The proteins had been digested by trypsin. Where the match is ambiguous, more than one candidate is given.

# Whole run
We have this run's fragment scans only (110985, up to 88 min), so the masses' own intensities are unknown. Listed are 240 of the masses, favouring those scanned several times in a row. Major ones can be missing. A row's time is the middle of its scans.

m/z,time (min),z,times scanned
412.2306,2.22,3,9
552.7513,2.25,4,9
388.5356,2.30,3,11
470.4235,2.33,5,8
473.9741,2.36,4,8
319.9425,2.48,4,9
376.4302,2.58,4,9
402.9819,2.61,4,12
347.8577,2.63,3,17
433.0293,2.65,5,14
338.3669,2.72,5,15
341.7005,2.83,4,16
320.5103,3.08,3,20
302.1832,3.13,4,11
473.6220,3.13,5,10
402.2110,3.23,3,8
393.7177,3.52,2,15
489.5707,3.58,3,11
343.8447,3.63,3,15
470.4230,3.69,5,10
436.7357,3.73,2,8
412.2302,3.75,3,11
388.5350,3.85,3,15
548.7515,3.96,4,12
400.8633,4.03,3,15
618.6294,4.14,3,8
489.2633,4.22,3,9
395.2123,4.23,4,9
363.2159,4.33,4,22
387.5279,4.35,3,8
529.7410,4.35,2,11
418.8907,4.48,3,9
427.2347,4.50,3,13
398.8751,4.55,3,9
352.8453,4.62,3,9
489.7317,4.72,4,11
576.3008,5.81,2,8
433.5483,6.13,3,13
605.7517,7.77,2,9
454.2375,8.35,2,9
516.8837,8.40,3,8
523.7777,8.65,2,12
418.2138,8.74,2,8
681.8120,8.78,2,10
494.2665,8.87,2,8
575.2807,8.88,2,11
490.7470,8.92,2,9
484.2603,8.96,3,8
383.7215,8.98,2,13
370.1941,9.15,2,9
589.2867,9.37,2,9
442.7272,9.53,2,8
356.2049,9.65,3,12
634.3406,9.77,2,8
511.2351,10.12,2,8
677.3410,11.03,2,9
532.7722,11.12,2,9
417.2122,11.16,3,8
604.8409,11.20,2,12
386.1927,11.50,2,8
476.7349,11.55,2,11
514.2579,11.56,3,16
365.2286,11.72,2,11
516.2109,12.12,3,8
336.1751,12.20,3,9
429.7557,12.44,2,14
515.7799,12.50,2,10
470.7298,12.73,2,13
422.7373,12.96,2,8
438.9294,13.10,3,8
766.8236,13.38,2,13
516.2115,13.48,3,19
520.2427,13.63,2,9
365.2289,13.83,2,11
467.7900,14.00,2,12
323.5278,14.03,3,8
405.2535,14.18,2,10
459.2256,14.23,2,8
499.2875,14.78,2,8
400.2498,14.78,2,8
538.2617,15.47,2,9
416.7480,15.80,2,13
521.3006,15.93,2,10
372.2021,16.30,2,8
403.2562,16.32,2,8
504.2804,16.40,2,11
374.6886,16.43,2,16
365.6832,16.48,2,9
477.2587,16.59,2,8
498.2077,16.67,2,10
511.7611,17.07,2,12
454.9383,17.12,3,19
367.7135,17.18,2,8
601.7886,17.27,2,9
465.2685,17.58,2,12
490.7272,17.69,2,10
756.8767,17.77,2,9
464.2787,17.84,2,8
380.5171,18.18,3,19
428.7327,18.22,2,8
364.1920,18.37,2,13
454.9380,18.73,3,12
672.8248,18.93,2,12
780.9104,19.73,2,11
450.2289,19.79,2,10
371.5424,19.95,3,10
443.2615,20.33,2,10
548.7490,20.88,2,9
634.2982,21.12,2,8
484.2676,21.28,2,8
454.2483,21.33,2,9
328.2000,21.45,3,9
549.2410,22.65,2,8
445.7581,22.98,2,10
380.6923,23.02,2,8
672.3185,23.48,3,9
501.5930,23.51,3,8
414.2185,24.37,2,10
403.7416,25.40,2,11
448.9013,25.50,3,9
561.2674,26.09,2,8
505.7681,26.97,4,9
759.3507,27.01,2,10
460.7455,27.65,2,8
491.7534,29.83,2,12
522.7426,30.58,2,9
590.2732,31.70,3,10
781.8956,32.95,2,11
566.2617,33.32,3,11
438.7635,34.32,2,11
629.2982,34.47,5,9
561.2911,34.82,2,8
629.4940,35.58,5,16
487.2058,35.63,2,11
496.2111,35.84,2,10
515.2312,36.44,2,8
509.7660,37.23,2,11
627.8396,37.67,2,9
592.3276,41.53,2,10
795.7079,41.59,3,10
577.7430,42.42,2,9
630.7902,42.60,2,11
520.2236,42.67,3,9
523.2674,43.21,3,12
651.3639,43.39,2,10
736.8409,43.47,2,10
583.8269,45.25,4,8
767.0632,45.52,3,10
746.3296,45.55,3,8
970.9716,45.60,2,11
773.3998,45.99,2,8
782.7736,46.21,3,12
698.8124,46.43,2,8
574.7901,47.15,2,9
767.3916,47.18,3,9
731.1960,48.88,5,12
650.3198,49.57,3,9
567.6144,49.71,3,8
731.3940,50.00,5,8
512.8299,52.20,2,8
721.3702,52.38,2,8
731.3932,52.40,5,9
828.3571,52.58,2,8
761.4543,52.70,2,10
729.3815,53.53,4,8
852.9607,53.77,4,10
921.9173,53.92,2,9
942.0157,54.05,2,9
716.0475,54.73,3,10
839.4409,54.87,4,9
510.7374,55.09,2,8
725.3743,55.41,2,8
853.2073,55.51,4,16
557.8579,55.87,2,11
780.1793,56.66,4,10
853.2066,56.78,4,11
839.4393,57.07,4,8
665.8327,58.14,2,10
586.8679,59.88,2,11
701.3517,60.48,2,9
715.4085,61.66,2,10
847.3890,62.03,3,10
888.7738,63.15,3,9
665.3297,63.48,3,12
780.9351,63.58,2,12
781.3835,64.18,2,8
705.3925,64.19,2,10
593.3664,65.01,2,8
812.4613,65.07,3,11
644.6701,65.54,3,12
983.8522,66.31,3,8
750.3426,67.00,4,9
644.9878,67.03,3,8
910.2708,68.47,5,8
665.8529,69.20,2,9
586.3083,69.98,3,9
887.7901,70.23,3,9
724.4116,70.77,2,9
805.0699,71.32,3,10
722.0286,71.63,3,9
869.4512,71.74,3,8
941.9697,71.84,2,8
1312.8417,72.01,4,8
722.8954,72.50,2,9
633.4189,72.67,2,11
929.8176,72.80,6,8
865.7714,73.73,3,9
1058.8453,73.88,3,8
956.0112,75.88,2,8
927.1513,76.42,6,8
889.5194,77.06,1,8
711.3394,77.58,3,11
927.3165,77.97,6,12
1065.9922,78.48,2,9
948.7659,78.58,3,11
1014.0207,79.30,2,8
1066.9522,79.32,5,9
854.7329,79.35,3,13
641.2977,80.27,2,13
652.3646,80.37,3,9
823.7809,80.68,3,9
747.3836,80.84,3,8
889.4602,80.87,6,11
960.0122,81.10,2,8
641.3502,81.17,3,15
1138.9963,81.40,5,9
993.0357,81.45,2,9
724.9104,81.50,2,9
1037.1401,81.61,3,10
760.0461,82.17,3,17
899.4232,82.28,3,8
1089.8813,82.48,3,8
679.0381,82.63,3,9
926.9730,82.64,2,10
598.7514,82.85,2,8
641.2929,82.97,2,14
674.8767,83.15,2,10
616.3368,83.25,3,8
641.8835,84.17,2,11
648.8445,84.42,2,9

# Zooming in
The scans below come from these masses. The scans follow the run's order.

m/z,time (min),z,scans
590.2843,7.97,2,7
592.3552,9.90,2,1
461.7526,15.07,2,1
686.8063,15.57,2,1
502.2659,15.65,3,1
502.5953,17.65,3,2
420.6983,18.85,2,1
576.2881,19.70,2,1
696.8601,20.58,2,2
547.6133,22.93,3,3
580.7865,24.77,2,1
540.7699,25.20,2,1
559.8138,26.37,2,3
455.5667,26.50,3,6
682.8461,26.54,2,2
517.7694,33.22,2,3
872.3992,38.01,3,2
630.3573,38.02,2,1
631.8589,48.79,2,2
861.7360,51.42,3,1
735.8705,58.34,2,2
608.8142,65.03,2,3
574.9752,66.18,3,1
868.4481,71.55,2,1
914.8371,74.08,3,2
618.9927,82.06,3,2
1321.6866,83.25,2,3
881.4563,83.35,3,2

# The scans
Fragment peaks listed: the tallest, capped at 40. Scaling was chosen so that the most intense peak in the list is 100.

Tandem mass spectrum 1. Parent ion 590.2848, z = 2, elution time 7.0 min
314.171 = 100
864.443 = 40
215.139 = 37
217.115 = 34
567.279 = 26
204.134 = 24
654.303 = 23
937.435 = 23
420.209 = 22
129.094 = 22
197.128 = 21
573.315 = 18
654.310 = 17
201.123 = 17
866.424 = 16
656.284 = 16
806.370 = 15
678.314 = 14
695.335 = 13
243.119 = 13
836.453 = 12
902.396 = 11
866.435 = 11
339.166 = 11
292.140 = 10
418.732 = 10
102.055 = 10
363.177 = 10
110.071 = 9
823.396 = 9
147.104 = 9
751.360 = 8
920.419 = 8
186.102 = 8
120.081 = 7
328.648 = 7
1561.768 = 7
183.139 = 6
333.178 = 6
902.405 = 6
Plausible peptides:
#1 ELNQQFSEGK - very strong, 99%
Fragment matches: y2 +GK = 204.134, y3 +E = 333.178, y4 +S = 420.209, y5 +F = 567.279, y6 +Q = 695.335, y7 +Q = 823.396, y8 +N = 937.435, y6-NH3 = 678.314, y7-NH3 = 806.370, y8-NH3 = 920.419, b3-H2O = 339.166, a1 = 102.055, a2 = 215.139, immonium F = 120.081

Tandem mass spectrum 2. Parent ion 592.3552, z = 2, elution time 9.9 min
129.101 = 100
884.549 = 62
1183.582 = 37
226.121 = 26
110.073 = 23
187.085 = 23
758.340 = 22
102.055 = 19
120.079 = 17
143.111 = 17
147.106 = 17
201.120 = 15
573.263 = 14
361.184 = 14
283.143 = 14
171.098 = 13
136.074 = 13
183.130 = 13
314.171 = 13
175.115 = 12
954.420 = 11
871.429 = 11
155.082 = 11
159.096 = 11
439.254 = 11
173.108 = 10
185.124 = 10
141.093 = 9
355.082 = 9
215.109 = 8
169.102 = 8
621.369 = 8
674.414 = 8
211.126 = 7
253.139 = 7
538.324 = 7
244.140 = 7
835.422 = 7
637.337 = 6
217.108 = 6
Plausible peptides:
#1 GNKPIVEVTVK - weak, 60%
Fragment matches: y6 = 674.414, y8 +PI = 884.549, y1-H2O = 129.101, b3-NH3 = 283.143, immonium E = 102.055

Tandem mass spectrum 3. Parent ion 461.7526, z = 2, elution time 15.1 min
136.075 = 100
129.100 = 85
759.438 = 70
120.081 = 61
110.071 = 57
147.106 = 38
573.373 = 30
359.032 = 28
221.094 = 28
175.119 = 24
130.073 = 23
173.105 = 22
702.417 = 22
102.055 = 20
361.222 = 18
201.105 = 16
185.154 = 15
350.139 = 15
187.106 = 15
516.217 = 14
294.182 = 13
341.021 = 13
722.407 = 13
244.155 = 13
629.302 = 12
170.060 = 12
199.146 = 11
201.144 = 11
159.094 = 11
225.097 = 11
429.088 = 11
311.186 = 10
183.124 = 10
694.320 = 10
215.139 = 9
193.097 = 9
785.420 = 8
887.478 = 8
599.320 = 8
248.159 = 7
Plausible peptides:
#1 YGEIVSVR - very strong, 99%
Fragment matches: y1 +R = 175.119, y3 +SV = 361.222, y5 +IV = 573.373, y6 +E = 702.417, y7 +G = 759.438, b2 +YG = 221.094, b3 +E = 350.139, a2 = 193.097, immonium E = 102.055, immonium Y = 136.075

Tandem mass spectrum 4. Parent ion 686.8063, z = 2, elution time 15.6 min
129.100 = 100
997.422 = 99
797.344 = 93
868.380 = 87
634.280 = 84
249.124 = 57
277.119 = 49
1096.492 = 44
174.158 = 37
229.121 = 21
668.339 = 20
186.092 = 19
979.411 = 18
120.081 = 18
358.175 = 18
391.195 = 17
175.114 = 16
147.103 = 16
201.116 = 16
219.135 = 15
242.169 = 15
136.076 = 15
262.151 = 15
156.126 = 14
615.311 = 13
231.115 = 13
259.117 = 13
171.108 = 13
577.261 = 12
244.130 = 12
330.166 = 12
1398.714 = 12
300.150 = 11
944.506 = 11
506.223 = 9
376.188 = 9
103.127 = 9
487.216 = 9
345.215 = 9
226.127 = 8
Plausible peptides:
#1 EFVEAYGADESR - very strong, 99%
Fragment matches: y2 +SR = 262.151, y3 +E = 391.195, y4 +D = 506.223, y5 +A = 577.261, y6 +G = 634.280, y7 +Y = 797.344, y8 +A = 868.380, y9 +E = 997.422, y10 +V = 1096.492, b2 +EF = 277.119, b3 +V = 376.188, y9-H2O = 979.411, b3-H2O = 358.175, b4-H2O = 487.216, a2 = 249.124, internal-VE = 229.121, immonium F = 120.081, immonium Y = 136.076

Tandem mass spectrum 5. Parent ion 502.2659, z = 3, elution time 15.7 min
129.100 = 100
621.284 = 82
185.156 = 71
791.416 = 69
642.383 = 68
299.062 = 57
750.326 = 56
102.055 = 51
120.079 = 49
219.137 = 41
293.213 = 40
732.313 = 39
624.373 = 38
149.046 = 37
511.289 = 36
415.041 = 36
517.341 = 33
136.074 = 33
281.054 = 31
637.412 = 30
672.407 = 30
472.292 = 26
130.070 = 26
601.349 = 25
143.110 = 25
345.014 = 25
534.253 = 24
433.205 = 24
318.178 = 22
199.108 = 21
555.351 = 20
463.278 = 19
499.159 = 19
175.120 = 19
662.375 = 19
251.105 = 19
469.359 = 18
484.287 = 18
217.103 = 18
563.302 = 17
Plausible peptides:
#1 KELIASIESTDNGK - very strong, 99%
Fragment matches: y3 +NGK = 318.178, y4 +D = 433.205, y4(2+) = 217.103, y5 +T = 534.253, y6 +S = 621.284, y7 +E = 750.326, b5 = 555.351, b6 +S = 642.383, y7-H2O = 732.313, b6-H2O = 624.373, immonium E = 102.055

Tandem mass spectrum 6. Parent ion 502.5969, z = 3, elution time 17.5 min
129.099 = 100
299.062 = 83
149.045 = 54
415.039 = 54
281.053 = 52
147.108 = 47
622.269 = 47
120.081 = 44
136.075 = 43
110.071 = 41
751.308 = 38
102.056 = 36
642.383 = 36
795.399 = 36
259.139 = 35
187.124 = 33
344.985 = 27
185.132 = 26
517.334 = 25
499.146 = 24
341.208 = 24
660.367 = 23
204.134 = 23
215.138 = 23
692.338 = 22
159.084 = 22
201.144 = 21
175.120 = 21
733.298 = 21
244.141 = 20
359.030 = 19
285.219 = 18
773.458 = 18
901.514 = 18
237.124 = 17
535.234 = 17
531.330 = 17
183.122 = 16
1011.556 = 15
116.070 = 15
Relative to scan 5, this peptide measures about 0.99 Da heavier. Shared peaks include scan 5's b6. Shifted by that mass: that scan's y5 to 535.234, y6 to 622.269, y7 to 751.308.
Plausible peptides:
#1 KELIASIESTDN(deam)GK - strong, 85%
Fragment matches: y2 +GK = 204.134, y5 +TDN(deam) = 535.234, y6 +S = 622.269, y7 +E = 751.308, b6 = 642.383, y7-H2O = 733.298, immonium E = 102.056

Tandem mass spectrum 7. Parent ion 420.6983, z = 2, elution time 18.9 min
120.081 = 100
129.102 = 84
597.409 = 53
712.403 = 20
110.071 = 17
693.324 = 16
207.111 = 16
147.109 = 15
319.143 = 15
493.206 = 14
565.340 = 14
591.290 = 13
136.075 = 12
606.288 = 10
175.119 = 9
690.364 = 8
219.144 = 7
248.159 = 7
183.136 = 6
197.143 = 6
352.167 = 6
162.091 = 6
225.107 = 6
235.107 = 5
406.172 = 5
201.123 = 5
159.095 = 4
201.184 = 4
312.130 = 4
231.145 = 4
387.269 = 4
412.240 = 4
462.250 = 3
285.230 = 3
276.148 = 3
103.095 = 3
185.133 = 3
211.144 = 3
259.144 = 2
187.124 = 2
Plausible peptides:
#1 FSISSHY - very strong, 99%
Fragment matches: y2 +HY = 319.143, y3 +S = 406.172, y4 +S = 493.206, y5 +I = 606.288, y6 +S = 693.324, b2 +FS = 235.107, a2 = 207.111, internal-SI = 201.123, internal-SSH = 312.130, immonium H = 110.071, immonium F = 120.081, immonium Y = 136.075

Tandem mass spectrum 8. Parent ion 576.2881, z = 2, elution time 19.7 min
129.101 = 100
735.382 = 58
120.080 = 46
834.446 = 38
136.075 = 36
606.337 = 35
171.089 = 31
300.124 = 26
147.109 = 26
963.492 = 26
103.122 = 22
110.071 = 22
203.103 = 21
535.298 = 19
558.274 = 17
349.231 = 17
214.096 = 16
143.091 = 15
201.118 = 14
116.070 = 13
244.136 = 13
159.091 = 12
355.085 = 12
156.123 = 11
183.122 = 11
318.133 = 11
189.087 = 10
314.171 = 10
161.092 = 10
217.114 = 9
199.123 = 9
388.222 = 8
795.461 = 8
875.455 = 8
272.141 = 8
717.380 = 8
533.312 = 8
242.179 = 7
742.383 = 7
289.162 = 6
Plausible peptides:
#1 STEVEAFVNR - very strong, 99%
Fragment matches: y2 +NR = 289.162, y4 +FV = 535.298, y5 +A = 606.337, y6 +E = 735.382, y7 +V = 834.446, y8 +E = 963.492, b2 +ST = 189.087, b3 +E = 318.133, a2 = 161.092, immonium F = 120.080

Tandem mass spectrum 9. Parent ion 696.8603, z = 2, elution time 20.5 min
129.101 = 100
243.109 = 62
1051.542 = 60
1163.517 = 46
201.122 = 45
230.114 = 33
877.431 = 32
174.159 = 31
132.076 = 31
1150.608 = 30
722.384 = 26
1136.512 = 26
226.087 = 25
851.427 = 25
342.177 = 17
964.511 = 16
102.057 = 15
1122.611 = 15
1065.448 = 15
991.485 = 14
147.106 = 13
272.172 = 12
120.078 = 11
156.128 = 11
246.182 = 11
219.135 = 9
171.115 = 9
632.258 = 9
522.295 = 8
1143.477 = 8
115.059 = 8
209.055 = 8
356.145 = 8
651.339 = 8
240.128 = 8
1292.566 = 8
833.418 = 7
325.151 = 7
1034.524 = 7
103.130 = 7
Plausible peptides:
#1 NQVSLEGYNQIK - strong, 90%
Fragment matches: y6 = 722.384, y7 +E = 851.427, y8 +L = 964.511, y9 +S = 1051.542, y10 +V = 1150.608, b2 +NQ = 243.109, b3 +V = 342.177, y1-H2O = 129.101, y7-H2O = 833.418, y9-NH3 = 1034.524, b3-NH3 = 325.151, immonium E = 102.057

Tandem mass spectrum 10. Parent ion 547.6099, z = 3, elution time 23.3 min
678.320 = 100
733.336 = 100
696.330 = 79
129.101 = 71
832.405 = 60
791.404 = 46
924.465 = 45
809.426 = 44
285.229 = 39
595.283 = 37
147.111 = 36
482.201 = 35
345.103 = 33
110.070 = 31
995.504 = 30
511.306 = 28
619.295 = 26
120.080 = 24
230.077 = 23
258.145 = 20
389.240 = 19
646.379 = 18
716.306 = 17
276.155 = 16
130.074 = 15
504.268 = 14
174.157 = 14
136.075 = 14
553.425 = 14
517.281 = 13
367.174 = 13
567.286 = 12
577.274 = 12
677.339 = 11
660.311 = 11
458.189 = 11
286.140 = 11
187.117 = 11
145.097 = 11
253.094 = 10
Plausible peptides:
#1 TGAHDLTIVNDDLEK - very strong, 99%
Fragment matches: y1 +K = 147.111, y2 +E = 276.155, y3 +L = 389.240, y4 +D = 504.268, y5 +D = 619.295, y6 +N = 733.336, y7 +V = 832.405, b4 = 367.174, b5 +D = 482.201, b6 +L = 595.283, b7 +T = 696.330, b8 +I = 809.426, y2-H2O = 258.145, y6-NH3 = 716.306, b6-H2O = 577.274, b7-H2O = 678.320, b8-H2O = 791.404, a6 = 567.286, internal-ND = 230.077, internal-HD = 253.094, internal-NDD = 345.103, internal-NDDL = 458.189, immonium H = 110.070

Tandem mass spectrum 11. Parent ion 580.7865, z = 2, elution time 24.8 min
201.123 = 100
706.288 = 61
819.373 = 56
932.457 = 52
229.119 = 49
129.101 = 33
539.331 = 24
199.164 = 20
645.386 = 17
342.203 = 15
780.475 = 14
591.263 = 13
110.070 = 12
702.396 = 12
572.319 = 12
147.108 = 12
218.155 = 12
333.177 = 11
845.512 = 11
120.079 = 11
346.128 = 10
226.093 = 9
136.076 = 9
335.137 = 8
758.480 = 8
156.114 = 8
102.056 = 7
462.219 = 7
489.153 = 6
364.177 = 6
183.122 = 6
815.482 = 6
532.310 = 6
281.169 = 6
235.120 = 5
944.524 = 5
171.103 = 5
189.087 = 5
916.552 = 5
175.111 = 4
Plausible peptides:
#1 DILIDEEDAK - very strong, 99%
Fragment matches: y3 +DAK = 333.177, y4 +E = 462.219, y5 +E = 591.263, y6 +D = 706.288, y7 +I = 819.373, y8 +L = 932.457, b2 +DI = 229.119, b3 +L = 342.203, y1-H2O = 129.101, a2 = 201.123, immonium E = 102.056

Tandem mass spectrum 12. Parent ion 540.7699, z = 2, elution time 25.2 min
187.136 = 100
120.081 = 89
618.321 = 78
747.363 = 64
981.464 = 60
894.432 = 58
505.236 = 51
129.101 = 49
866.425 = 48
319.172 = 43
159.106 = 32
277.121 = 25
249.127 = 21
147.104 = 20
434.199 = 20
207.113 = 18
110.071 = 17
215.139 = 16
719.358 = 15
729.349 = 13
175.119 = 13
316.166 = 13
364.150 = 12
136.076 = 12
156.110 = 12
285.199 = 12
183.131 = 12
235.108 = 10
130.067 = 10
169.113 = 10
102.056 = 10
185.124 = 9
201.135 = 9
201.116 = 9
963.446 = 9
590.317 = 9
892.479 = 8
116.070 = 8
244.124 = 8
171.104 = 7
Plausible peptides:
#1 VSFELADGSR - very strong, 99%
Fragment matches: y1 +R = 175.119, y3 +GS = 319.172, y4 +D = 434.199, y5 +A = 505.236, y6 +L = 618.321, y7 +E = 747.363, y8 +F = 894.432, y9 +S = 981.464, y7-H2O = 729.349, y9-H2O = 963.446, b3-H2O = 316.166, internal-SF-CO = 207.113, internal-SF = 235.108, internal-SFE = 364.150, immonium E = 102.056, immonium F = 120.081

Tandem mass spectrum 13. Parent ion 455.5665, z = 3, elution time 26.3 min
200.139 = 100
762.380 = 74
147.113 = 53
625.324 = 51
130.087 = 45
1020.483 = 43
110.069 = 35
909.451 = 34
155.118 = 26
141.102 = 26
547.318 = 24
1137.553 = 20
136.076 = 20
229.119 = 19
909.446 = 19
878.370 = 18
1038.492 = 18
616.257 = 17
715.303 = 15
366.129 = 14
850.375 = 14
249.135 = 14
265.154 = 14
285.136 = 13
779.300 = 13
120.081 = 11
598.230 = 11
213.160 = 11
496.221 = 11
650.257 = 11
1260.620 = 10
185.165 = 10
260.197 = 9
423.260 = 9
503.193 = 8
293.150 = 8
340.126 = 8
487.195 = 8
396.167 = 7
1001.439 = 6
Plausible peptides:
#1 NIVEFHSDYIK - very strong, 99%
Fragment matches: y1 +K = 147.113, y2 +I = 260.197, y3 +Y = 423.260, y5 +SD = 625.324, y6 +H = 762.380, y7 +F = 909.446, y8 +E = 1038.492, y9 +V = 1137.553, y1-NH3 = 130.087, y8-H2O = 1020.483, a2 = 200.139, internal-IV-CO = 185.165, internal-IV = 213.160, internal-VE = 229.119, internal-FH = 285.136, internal-HSD = 340.126, internal-SDY = 366.129, internal-FHSD = 487.195, immonium H = 110.069, immonium F = 120.081, immonium Y = 136.076

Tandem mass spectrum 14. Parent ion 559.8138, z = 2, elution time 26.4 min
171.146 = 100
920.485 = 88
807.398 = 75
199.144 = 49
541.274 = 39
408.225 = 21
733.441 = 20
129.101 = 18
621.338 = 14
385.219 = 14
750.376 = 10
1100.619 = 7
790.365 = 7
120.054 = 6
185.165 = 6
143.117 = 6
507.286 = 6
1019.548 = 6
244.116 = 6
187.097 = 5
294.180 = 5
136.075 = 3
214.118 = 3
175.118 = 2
Plausible peptides:
#1 VVIGENVNFK - very strong, 99%
Fragment matches: y2 +FK = 294.180, y3 +N = 408.225, y4 +V = 507.286, y5 +N = 621.338, y6 +E = 750.376, y7 +G = 807.398, y8 +I = 920.485, y9 +V = 1019.548, b2 +VV = 199.144, y1-H2O = 129.101, y7-NH3 = 790.365, a2 = 171.146, internal-NV = 214.118

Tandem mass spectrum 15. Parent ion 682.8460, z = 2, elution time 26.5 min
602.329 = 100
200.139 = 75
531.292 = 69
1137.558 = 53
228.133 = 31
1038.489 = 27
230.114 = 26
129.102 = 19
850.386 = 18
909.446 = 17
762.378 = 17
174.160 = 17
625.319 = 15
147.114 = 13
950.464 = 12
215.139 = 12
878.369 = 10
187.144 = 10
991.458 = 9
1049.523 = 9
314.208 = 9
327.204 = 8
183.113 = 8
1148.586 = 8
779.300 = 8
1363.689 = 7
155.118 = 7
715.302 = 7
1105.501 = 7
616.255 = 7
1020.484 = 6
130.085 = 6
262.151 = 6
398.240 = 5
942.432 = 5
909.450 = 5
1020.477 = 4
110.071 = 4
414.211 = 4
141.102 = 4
The same neutral mass as scan 13, at another charge and at about the same time. Shared peaks include scan 13's y1, y5, y6, y7, y8 and y9.
Plausible peptides:
#1 NIVEFHSDYIK - very strong, 99%
Fragment matches: y1 +K = 147.114, y5 = 625.319, y6 +H = 762.378, y7 +F = 909.446, y8 +E = 1038.489, y9 +V = 1137.558, b2 +NI = 228.133, b3 +V = 327.204, b7(2+) = 414.211, b8 +D = 942.432, b9 +Y = 1105.501, y1-H2O = 129.102, y1-NH3 = 130.085, y8-H2O = 1020.477, a2 = 200.139, immonium H = 110.071

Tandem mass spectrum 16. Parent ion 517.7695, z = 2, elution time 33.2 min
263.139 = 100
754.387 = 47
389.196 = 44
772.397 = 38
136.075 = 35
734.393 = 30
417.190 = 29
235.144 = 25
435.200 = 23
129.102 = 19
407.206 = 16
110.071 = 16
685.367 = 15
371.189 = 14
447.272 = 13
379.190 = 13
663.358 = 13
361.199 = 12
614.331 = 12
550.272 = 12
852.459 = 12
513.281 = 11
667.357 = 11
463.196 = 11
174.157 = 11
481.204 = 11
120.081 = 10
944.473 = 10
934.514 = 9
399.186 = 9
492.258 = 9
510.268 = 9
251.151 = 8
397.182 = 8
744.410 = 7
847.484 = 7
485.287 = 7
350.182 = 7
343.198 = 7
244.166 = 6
Plausible peptides:
#1 YVLHTASPF - strong, 95%
Fragment matches: b2 +YV = 263.139, b4 +LH = 513.281, b5 +T = 614.331, b6 +A = 685.367, b7 +S = 772.397, b6-H2O = 667.357, b7-H2O = 754.387, a2 = 235.144, a4 = 485.287, internal-LH = 251.151, internal-HTAS = 397.182, immonium H = 110.071, immonium F = 120.081, immonium Y = 136.075

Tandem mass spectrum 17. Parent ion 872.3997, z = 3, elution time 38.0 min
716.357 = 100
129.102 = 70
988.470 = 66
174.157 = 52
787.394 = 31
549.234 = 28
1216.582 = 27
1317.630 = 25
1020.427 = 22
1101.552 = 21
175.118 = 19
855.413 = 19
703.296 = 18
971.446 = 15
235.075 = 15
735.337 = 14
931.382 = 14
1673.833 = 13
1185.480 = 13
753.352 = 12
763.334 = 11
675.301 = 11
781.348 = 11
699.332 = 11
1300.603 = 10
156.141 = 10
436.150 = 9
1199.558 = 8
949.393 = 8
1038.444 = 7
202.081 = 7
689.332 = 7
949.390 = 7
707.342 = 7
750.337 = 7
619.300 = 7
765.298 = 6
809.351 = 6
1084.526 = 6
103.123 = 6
Plausible peptides:
#1 M(ox)SSNISETTAM(ox)ITDINSAPSEIDR - very strong, 99%
Fragment matches: y1 +R = 175.118, y5 = 619.300, y6 +P = 716.357, y7 +A = 787.394, y9 +NS = 988.470, y10 +I = 1101.552, y11 +D = 1216.582, y12 +T = 1317.630, b2 +M(ox)S = 235.075, b4 +SN = 436.150, b5 +I = 549.234, b10 = 1038.444, b11 +M(ox) = 1185.480, y6-NH3 = 699.332, y9-NH3 = 971.446, y10-NH3 = 1084.526, y11-NH3 = 1199.558, y12-NH3 = 1300.603, y13-NH3(2+) = 707.342, b9-H2O = 949.393, b10-H2O = 1020.427, internal-SN = 202.081

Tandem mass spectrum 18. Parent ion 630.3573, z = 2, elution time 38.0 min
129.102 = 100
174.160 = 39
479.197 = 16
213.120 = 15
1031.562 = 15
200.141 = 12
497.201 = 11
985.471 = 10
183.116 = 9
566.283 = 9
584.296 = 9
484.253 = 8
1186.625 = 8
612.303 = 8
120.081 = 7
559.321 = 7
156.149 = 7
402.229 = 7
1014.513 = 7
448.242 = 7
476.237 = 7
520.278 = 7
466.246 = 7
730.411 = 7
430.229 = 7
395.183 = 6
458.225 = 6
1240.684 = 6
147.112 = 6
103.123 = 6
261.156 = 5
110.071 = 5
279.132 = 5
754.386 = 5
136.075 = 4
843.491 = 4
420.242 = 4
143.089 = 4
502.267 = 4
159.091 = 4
Plausible peptides:
#1 QVSTLNELLNK selected as M+1 - strong, 85%
Fragment matches: y1 +K = 147.112, y2 +N = 261.156, y6 = 730.411, y7 +L = 843.491, y9 +ST = 1031.562, y1-H2O = 129.102, b7-H2O = 754.386, a2 = 200.141

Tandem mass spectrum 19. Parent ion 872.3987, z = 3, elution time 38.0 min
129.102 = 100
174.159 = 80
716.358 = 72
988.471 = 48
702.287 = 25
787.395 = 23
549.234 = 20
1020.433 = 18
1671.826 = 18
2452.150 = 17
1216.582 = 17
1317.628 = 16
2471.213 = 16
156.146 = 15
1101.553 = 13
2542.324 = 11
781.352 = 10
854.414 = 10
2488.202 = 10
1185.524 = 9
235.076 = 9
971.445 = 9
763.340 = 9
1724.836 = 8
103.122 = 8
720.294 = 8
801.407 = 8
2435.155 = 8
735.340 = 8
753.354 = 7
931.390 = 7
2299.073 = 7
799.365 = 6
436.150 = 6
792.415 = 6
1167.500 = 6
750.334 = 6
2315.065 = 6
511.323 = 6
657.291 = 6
Same precursor as scan 17 and at about the same time. Shared peaks include scan 17's b4, b5, y6, y7, y9, y10, y11 and y12.
Plausible peptides:
#1 M(ox)SSNISETTAM(ox)ITDINSAPSEIDR - strong, 90%
Fragment matches: y6 = 716.358, y7 +A = 787.395, y9 +NS = 988.471, y10 +I = 1101.553, y11 +D = 1216.582, y12 +T = 1317.628, b2 +M(ox)S = 235.076, b4 +SN = 436.150, b5 +I = 549.234, y9-NH3 = 971.445, b10-H2O = 1020.433

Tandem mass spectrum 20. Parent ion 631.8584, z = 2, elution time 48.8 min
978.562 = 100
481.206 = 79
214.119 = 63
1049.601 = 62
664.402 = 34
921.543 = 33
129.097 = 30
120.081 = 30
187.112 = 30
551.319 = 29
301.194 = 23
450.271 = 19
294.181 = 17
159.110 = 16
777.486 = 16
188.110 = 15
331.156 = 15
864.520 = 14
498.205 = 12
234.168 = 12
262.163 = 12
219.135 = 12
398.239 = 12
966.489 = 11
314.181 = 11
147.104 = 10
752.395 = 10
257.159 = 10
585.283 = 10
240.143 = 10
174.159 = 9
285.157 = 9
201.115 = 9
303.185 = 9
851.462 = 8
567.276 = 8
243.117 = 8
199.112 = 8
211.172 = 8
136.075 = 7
Plausible peptides:
#1 GGVAGGSILTGVFK - very strong, 99%
Fragment matches: y2 +FK = 294.181, y4 +GV = 450.271, y5 +T = 551.319, y6 +L = 664.402, y7 +I = 777.486, y8 +S = 864.520, y9 +G = 921.543, y10 +G = 978.562, y11 +A = 1049.601, b3 +GGV = 214.119, b4 +A = 285.157, a4 = 257.159, immonium F = 120.081

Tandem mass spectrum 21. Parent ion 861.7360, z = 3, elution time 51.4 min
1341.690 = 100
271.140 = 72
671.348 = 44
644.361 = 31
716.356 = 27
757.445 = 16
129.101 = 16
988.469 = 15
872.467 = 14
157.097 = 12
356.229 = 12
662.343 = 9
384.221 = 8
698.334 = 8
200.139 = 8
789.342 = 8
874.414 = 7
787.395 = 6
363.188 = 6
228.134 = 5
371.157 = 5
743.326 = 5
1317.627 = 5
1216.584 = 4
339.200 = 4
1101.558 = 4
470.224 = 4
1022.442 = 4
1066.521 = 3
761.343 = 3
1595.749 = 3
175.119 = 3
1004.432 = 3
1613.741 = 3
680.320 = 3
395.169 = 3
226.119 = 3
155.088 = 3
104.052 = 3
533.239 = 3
Compared with scan 19, this peptide measures about 31.99 Da lighter. Shared peaks include scan 19's y6, y7, y9, y10, y11 and y12.
Plausible peptides:
#1 MSSNISETTAMITDINSAPSEIDR - strong, 90%
Fragment matches: y1 +R = 175.119, y6 = 716.356, y7 +A = 787.395, y8 +S = 874.414, y9 +N = 988.469, y10 +I = 1101.558, y11 +D = 1216.584, y12 +T = 1317.627, b5 = 533.239, b10 = 1022.442, b15 = 1595.749, b10-H2O = 1004.432, immonium M = 104.052

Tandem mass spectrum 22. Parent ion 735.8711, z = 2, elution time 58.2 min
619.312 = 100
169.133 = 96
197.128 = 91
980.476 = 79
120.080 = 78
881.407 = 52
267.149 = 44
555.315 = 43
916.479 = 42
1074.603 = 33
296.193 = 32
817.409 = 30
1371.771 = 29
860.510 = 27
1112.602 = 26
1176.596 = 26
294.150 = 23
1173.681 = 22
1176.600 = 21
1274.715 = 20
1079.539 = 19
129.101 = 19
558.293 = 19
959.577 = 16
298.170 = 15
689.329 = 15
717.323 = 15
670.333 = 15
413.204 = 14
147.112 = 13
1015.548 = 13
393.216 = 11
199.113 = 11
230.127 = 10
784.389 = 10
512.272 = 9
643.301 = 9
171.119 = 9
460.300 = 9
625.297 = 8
Plausible peptides:
#1 FFPVVFDPEVM(ox)K - very strong, 99%
Fragment matches: y1 +K = 147.112, y2 +M(ox) = 294.150, y3 +V = 393.216, y5 +PE = 619.312, y7 +FD = 881.407, y8 +V = 980.476, y9 +V = 1079.539, y10 +P = 1176.596, y1-H2O = 129.101, y5-CH4SO = 555.315, y7-CH4SO = 817.409, y8-CH4SO = 916.479, y9-CH4SO = 1015.548, y10-CH4SO = 1112.602, a2 = 267.149, internal-PVVFD = 558.293, immonium F = 120.080

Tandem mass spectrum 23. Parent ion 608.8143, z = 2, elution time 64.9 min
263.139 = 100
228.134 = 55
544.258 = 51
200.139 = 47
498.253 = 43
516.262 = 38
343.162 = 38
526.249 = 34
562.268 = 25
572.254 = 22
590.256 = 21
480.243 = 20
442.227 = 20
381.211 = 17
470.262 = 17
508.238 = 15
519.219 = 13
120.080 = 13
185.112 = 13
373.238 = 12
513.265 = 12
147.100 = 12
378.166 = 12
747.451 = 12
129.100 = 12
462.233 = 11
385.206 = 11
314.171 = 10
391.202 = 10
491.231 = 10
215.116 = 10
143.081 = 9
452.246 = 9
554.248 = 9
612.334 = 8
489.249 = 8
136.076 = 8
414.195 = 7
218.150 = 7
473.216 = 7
Plausible peptides:
#1 NIDVVAINDPF - very strong, 99%
Fragment matches: y2 +PF = 263.139, y3 +D = 378.166, b2 +NI = 228.134, b3 +D = 343.162, b4 +V = 442.227, b6 +VA = 612.334, a2 = 200.139, internal-DVV = 314.171, internal-DVVA = 385.206, internal-AIND = 414.195, immonium F = 120.080

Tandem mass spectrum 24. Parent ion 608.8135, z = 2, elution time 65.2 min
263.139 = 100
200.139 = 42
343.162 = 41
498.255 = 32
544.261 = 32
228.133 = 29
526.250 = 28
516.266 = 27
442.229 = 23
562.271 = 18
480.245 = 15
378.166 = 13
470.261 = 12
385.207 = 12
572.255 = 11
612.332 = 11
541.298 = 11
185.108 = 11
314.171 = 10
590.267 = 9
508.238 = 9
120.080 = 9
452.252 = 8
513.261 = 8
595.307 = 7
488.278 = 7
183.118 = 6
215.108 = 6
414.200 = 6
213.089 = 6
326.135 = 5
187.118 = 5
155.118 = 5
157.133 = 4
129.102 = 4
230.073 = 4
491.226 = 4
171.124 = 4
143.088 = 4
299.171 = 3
The same precursor as scan 23 and at about the same time. The peaks in common include scan 23's b2, b3, b4, b6, y2 and y3.
Plausible peptides:
#1 NIDVVAINDPF - very strong, 99%
Fragment matches: y2 +PF = 263.139, y3 +D = 378.166, b2 +NI = 228.133, b3 +D = 343.162, b4 +V = 442.229, b5 +V = 541.298, b6 +A = 612.332, b3-NH3 = 326.135, b6-NH3 = 595.307, a2 = 200.139, internal-DP = 213.089, internal-AIN = 299.171, internal-DVV = 314.171, internal-DVVA = 385.207, internal-AIND = 414.200, immonium F = 120.080

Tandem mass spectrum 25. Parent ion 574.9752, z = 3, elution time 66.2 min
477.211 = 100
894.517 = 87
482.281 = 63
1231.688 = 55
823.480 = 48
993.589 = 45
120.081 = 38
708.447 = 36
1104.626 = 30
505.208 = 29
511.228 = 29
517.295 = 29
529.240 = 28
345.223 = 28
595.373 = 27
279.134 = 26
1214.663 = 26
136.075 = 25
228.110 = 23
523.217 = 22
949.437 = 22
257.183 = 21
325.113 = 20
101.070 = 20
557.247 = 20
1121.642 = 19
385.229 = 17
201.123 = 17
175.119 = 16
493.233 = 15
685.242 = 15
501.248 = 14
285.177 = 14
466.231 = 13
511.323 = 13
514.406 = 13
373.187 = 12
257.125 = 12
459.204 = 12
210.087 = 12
Plausible peptides:
#1 DGTSLQQVADLIHGLR - very strong, 99%
Fragment matches: y1 +R = 175.119, y3 +GL = 345.223, y4 +H = 482.281, y5 +I = 595.373, y6 +L = 708.447, y7 +D = 823.480, y8 +A = 894.517, y9 +V = 993.589, y10 +Q = 1121.642, y10-NH3 = 1104.626, y11-H2O = 1231.688, internal-SL = 201.123, internal-QQ = 257.125, immonium Q = 101.070

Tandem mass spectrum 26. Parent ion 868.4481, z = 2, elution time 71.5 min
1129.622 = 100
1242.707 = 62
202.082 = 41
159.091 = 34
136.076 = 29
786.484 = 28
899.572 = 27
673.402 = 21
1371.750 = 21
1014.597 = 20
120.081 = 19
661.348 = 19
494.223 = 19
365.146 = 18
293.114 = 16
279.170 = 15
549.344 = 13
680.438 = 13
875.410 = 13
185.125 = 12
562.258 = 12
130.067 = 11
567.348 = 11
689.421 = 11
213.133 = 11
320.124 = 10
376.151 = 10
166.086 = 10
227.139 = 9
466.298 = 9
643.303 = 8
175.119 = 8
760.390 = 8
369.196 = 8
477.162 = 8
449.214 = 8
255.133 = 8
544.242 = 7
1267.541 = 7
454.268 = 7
Plausible peptides:
#1 SNYELN(deam)DILSQLGIR - very strong, 99%
Fragment matches: y1 +R = 175.119, y6 = 673.402, y7 +L = 786.484, y8 +I = 899.572, y9 +D = 1014.597, y10 +N(deam) = 1129.622, y11 +L = 1242.707, y12 +E = 1371.750, b2 +SN = 202.082, b3 +Y = 365.146, b4-NH3 = 477.162, internal-YE = 293.114, immonium Y = 136.076

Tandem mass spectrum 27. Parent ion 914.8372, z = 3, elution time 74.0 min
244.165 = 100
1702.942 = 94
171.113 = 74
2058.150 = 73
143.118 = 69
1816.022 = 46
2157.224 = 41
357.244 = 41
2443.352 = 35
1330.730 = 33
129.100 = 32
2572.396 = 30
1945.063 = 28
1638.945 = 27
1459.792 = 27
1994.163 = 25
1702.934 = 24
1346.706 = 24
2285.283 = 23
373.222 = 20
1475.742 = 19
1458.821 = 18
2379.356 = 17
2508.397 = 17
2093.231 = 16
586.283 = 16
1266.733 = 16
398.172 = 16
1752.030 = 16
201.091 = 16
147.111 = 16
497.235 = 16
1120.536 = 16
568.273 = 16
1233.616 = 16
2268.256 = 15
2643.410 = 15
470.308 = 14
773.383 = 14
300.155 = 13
Plausible peptides:
#1 VAEGTQVLELPFKGDDITM(ox)VLILPK - very strong, 99%
Fragment matches: y1 +K = 147.111, y2 +P = 244.165, y12 = 1330.730, y13 +K = 1458.821, y15 +PF = 1702.942, y16 +L = 1816.022, y17 +E = 1945.063, y18 +L = 2058.150, y19 +V = 2157.224, y20 +Q = 2285.283, y22 +GT = 2443.352, y23 +E = 2572.396, y24 +A = 2643.410, b2 +VA = 171.113, b3 +E = 300.155, b6 +GTQ = 586.283, y12-CH4SO = 1266.733, y15-CH4SO = 1638.945, y16-CH4SO = 1752.030, y18-CH4SO = 1994.163, y19-CH4SO = 2093.231, y20-NH3 = 2268.256, y22-CH4SO = 2379.356, y23-CH4SO = 2508.397, b6-H2O = 568.273, a2 = 143.118, internal-PFK = 373.222

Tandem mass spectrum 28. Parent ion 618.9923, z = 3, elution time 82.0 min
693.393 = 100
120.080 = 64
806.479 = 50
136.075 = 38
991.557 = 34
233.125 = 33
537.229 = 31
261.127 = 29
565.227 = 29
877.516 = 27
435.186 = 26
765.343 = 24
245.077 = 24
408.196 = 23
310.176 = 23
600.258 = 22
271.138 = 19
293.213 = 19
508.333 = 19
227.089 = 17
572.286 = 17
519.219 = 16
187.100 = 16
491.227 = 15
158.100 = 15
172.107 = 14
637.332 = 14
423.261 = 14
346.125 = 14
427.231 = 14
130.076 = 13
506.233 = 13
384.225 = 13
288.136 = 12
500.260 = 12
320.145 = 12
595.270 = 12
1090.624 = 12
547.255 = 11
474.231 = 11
Plausible peptides:
#1 EDLPYFVNALGNVLYK - very strong, 99%
Fragment matches: y2 +YK = 310.176, y3 +L = 423.261, y6 +GNV = 693.393, y7 +L = 806.479, y8 +A = 877.516, y9 +N = 991.557, y10 +V = 1090.624, b2 +ED = 245.077, b6 = 765.343, internal-GNV = 271.138, internal-LGNV = 384.225, immonium F = 120.080, immonium Y = 136.075

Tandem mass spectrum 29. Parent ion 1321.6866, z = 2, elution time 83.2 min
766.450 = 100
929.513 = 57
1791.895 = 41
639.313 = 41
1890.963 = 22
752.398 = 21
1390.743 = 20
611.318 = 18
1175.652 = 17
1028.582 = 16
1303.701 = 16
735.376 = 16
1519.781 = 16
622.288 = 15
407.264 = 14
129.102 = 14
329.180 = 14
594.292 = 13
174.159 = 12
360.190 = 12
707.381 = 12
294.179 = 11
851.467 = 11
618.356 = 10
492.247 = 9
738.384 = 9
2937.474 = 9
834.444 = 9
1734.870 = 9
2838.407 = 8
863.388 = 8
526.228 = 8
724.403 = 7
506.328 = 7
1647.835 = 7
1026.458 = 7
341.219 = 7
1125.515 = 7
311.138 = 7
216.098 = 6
Plausible peptides:
#1 FYTNLIVGSQESGAFVYPYVIFK - very strong, 99%
Fragment matches: y2 +FK = 294.179, y3 +I = 407.264, y4 +V = 506.328, y6 +PY = 766.450, y7 +Y = 929.513, y8 +V = 1028.582, y9 +F = 1175.652, y11 +GA = 1303.701, y12 +S = 1390.743, y13 +E = 1519.781, y14 +Q = 1647.835, y15 +S = 1734.870, y16 +G = 1791.895, y17 +V = 1890.963, b2 +FY = 311.138, b4 +TN = 526.228, b5 +L = 639.313, b6 +I = 752.398, b7 +V = 851.467, y1-H2O = 129.102, b5-NH3 = 622.288, b6-NH3 = 735.376, b7-NH3 = 834.444, a5 = 611.318, a6 = 724.403, internal-TN = 216.098, internal-TNL = 329.180, internal-NLI = 341.219, internal-VYP = 360.190, internal-YTNL = 492.247

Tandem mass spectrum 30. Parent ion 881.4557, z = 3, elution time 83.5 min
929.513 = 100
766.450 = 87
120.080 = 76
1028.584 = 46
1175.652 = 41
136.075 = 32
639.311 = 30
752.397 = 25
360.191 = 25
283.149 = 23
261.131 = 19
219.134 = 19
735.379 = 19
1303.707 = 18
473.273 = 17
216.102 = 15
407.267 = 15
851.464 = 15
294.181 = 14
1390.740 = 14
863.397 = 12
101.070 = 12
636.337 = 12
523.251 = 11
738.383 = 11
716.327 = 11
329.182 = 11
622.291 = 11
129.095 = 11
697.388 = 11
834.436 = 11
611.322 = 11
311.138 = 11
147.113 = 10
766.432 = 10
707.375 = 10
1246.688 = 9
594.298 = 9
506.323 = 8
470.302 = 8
Same neutral mass as scan 29, in a different charge state and at about the same time. Recurring here: scan 29's y2, y3, y6, y7, y8, y9, y11 and y12.
Plausible peptides:
#1 FYTNLIVGSQESGAFVYPYVIFK - very strong, 99%
Fragment matches: y1 +K = 147.113, y2 +F = 294.181, y3 +I = 407.267, y6 +PYV = 766.450, y7 +Y = 929.513, y8 +V = 1028.584, y9 +F = 1175.652, y10 +A = 1246.688, y11 +G = 1303.707, y12 +S = 1390.740, b2 +FY = 311.138, b5 +TNL = 639.311, b6 +I = 752.397, b7 +V = 851.464, b5-NH3 = 622.291, b7-NH3 = 834.436, a5 = 611.322, internal-TNL = 329.182, internal-VYP = 360.191, internal-PYVI = 473.273, internal-VYPY = 523.251, immonium Q = 101.070, immonium F = 120.080, immonium Y = 136.075

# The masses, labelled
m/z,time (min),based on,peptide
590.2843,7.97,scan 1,ELNQQFSEGK
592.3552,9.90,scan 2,GNKPIVEVTVK (uncertain)
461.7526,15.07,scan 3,YGEIVSVR
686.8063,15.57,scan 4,EFVEAYGADESR
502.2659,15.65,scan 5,KELIASIESTDNGK
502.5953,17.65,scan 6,KELIASIESTDN(deam)GK
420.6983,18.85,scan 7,FSISSHY
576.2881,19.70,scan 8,STEVEAFVNR
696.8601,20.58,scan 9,NQVSLEGYNQIK
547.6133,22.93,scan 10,TGAHDLTIVNDDLEK
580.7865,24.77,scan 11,DILIDEEDAK
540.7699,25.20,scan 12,VSFELADGSR
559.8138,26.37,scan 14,VVIGENVNFK
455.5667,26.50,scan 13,NIVEFHSDYIK
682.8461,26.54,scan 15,NIVEFHSDYIK
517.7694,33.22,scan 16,YVLHTASPF
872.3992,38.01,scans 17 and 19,M(ox)SSNISETTAM(ox)ITDINSAPSEIDR
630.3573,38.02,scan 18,QVSTLNELLNK selected as M+1
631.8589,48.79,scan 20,GGVAGGSILTGVFK
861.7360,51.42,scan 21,MSSNISETTAMITDINSAPSEIDR
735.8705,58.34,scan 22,FFPVVFDPEVM(ox)K
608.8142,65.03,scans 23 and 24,NIDVVAINDPF
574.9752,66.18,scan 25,DGTSLQQVADLIHGLR
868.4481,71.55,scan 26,SNYELN(deam)DILSQLGIR
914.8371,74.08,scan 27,VAEGTQVLELPFKGDDITM(ox)VLILPK
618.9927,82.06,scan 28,EDLPYFVNALGNVLYK
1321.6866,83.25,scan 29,FYTNLIVGSQESGAFVYPYVIFK
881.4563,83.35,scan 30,FYTNLIVGSQESGAFVYPYVIFK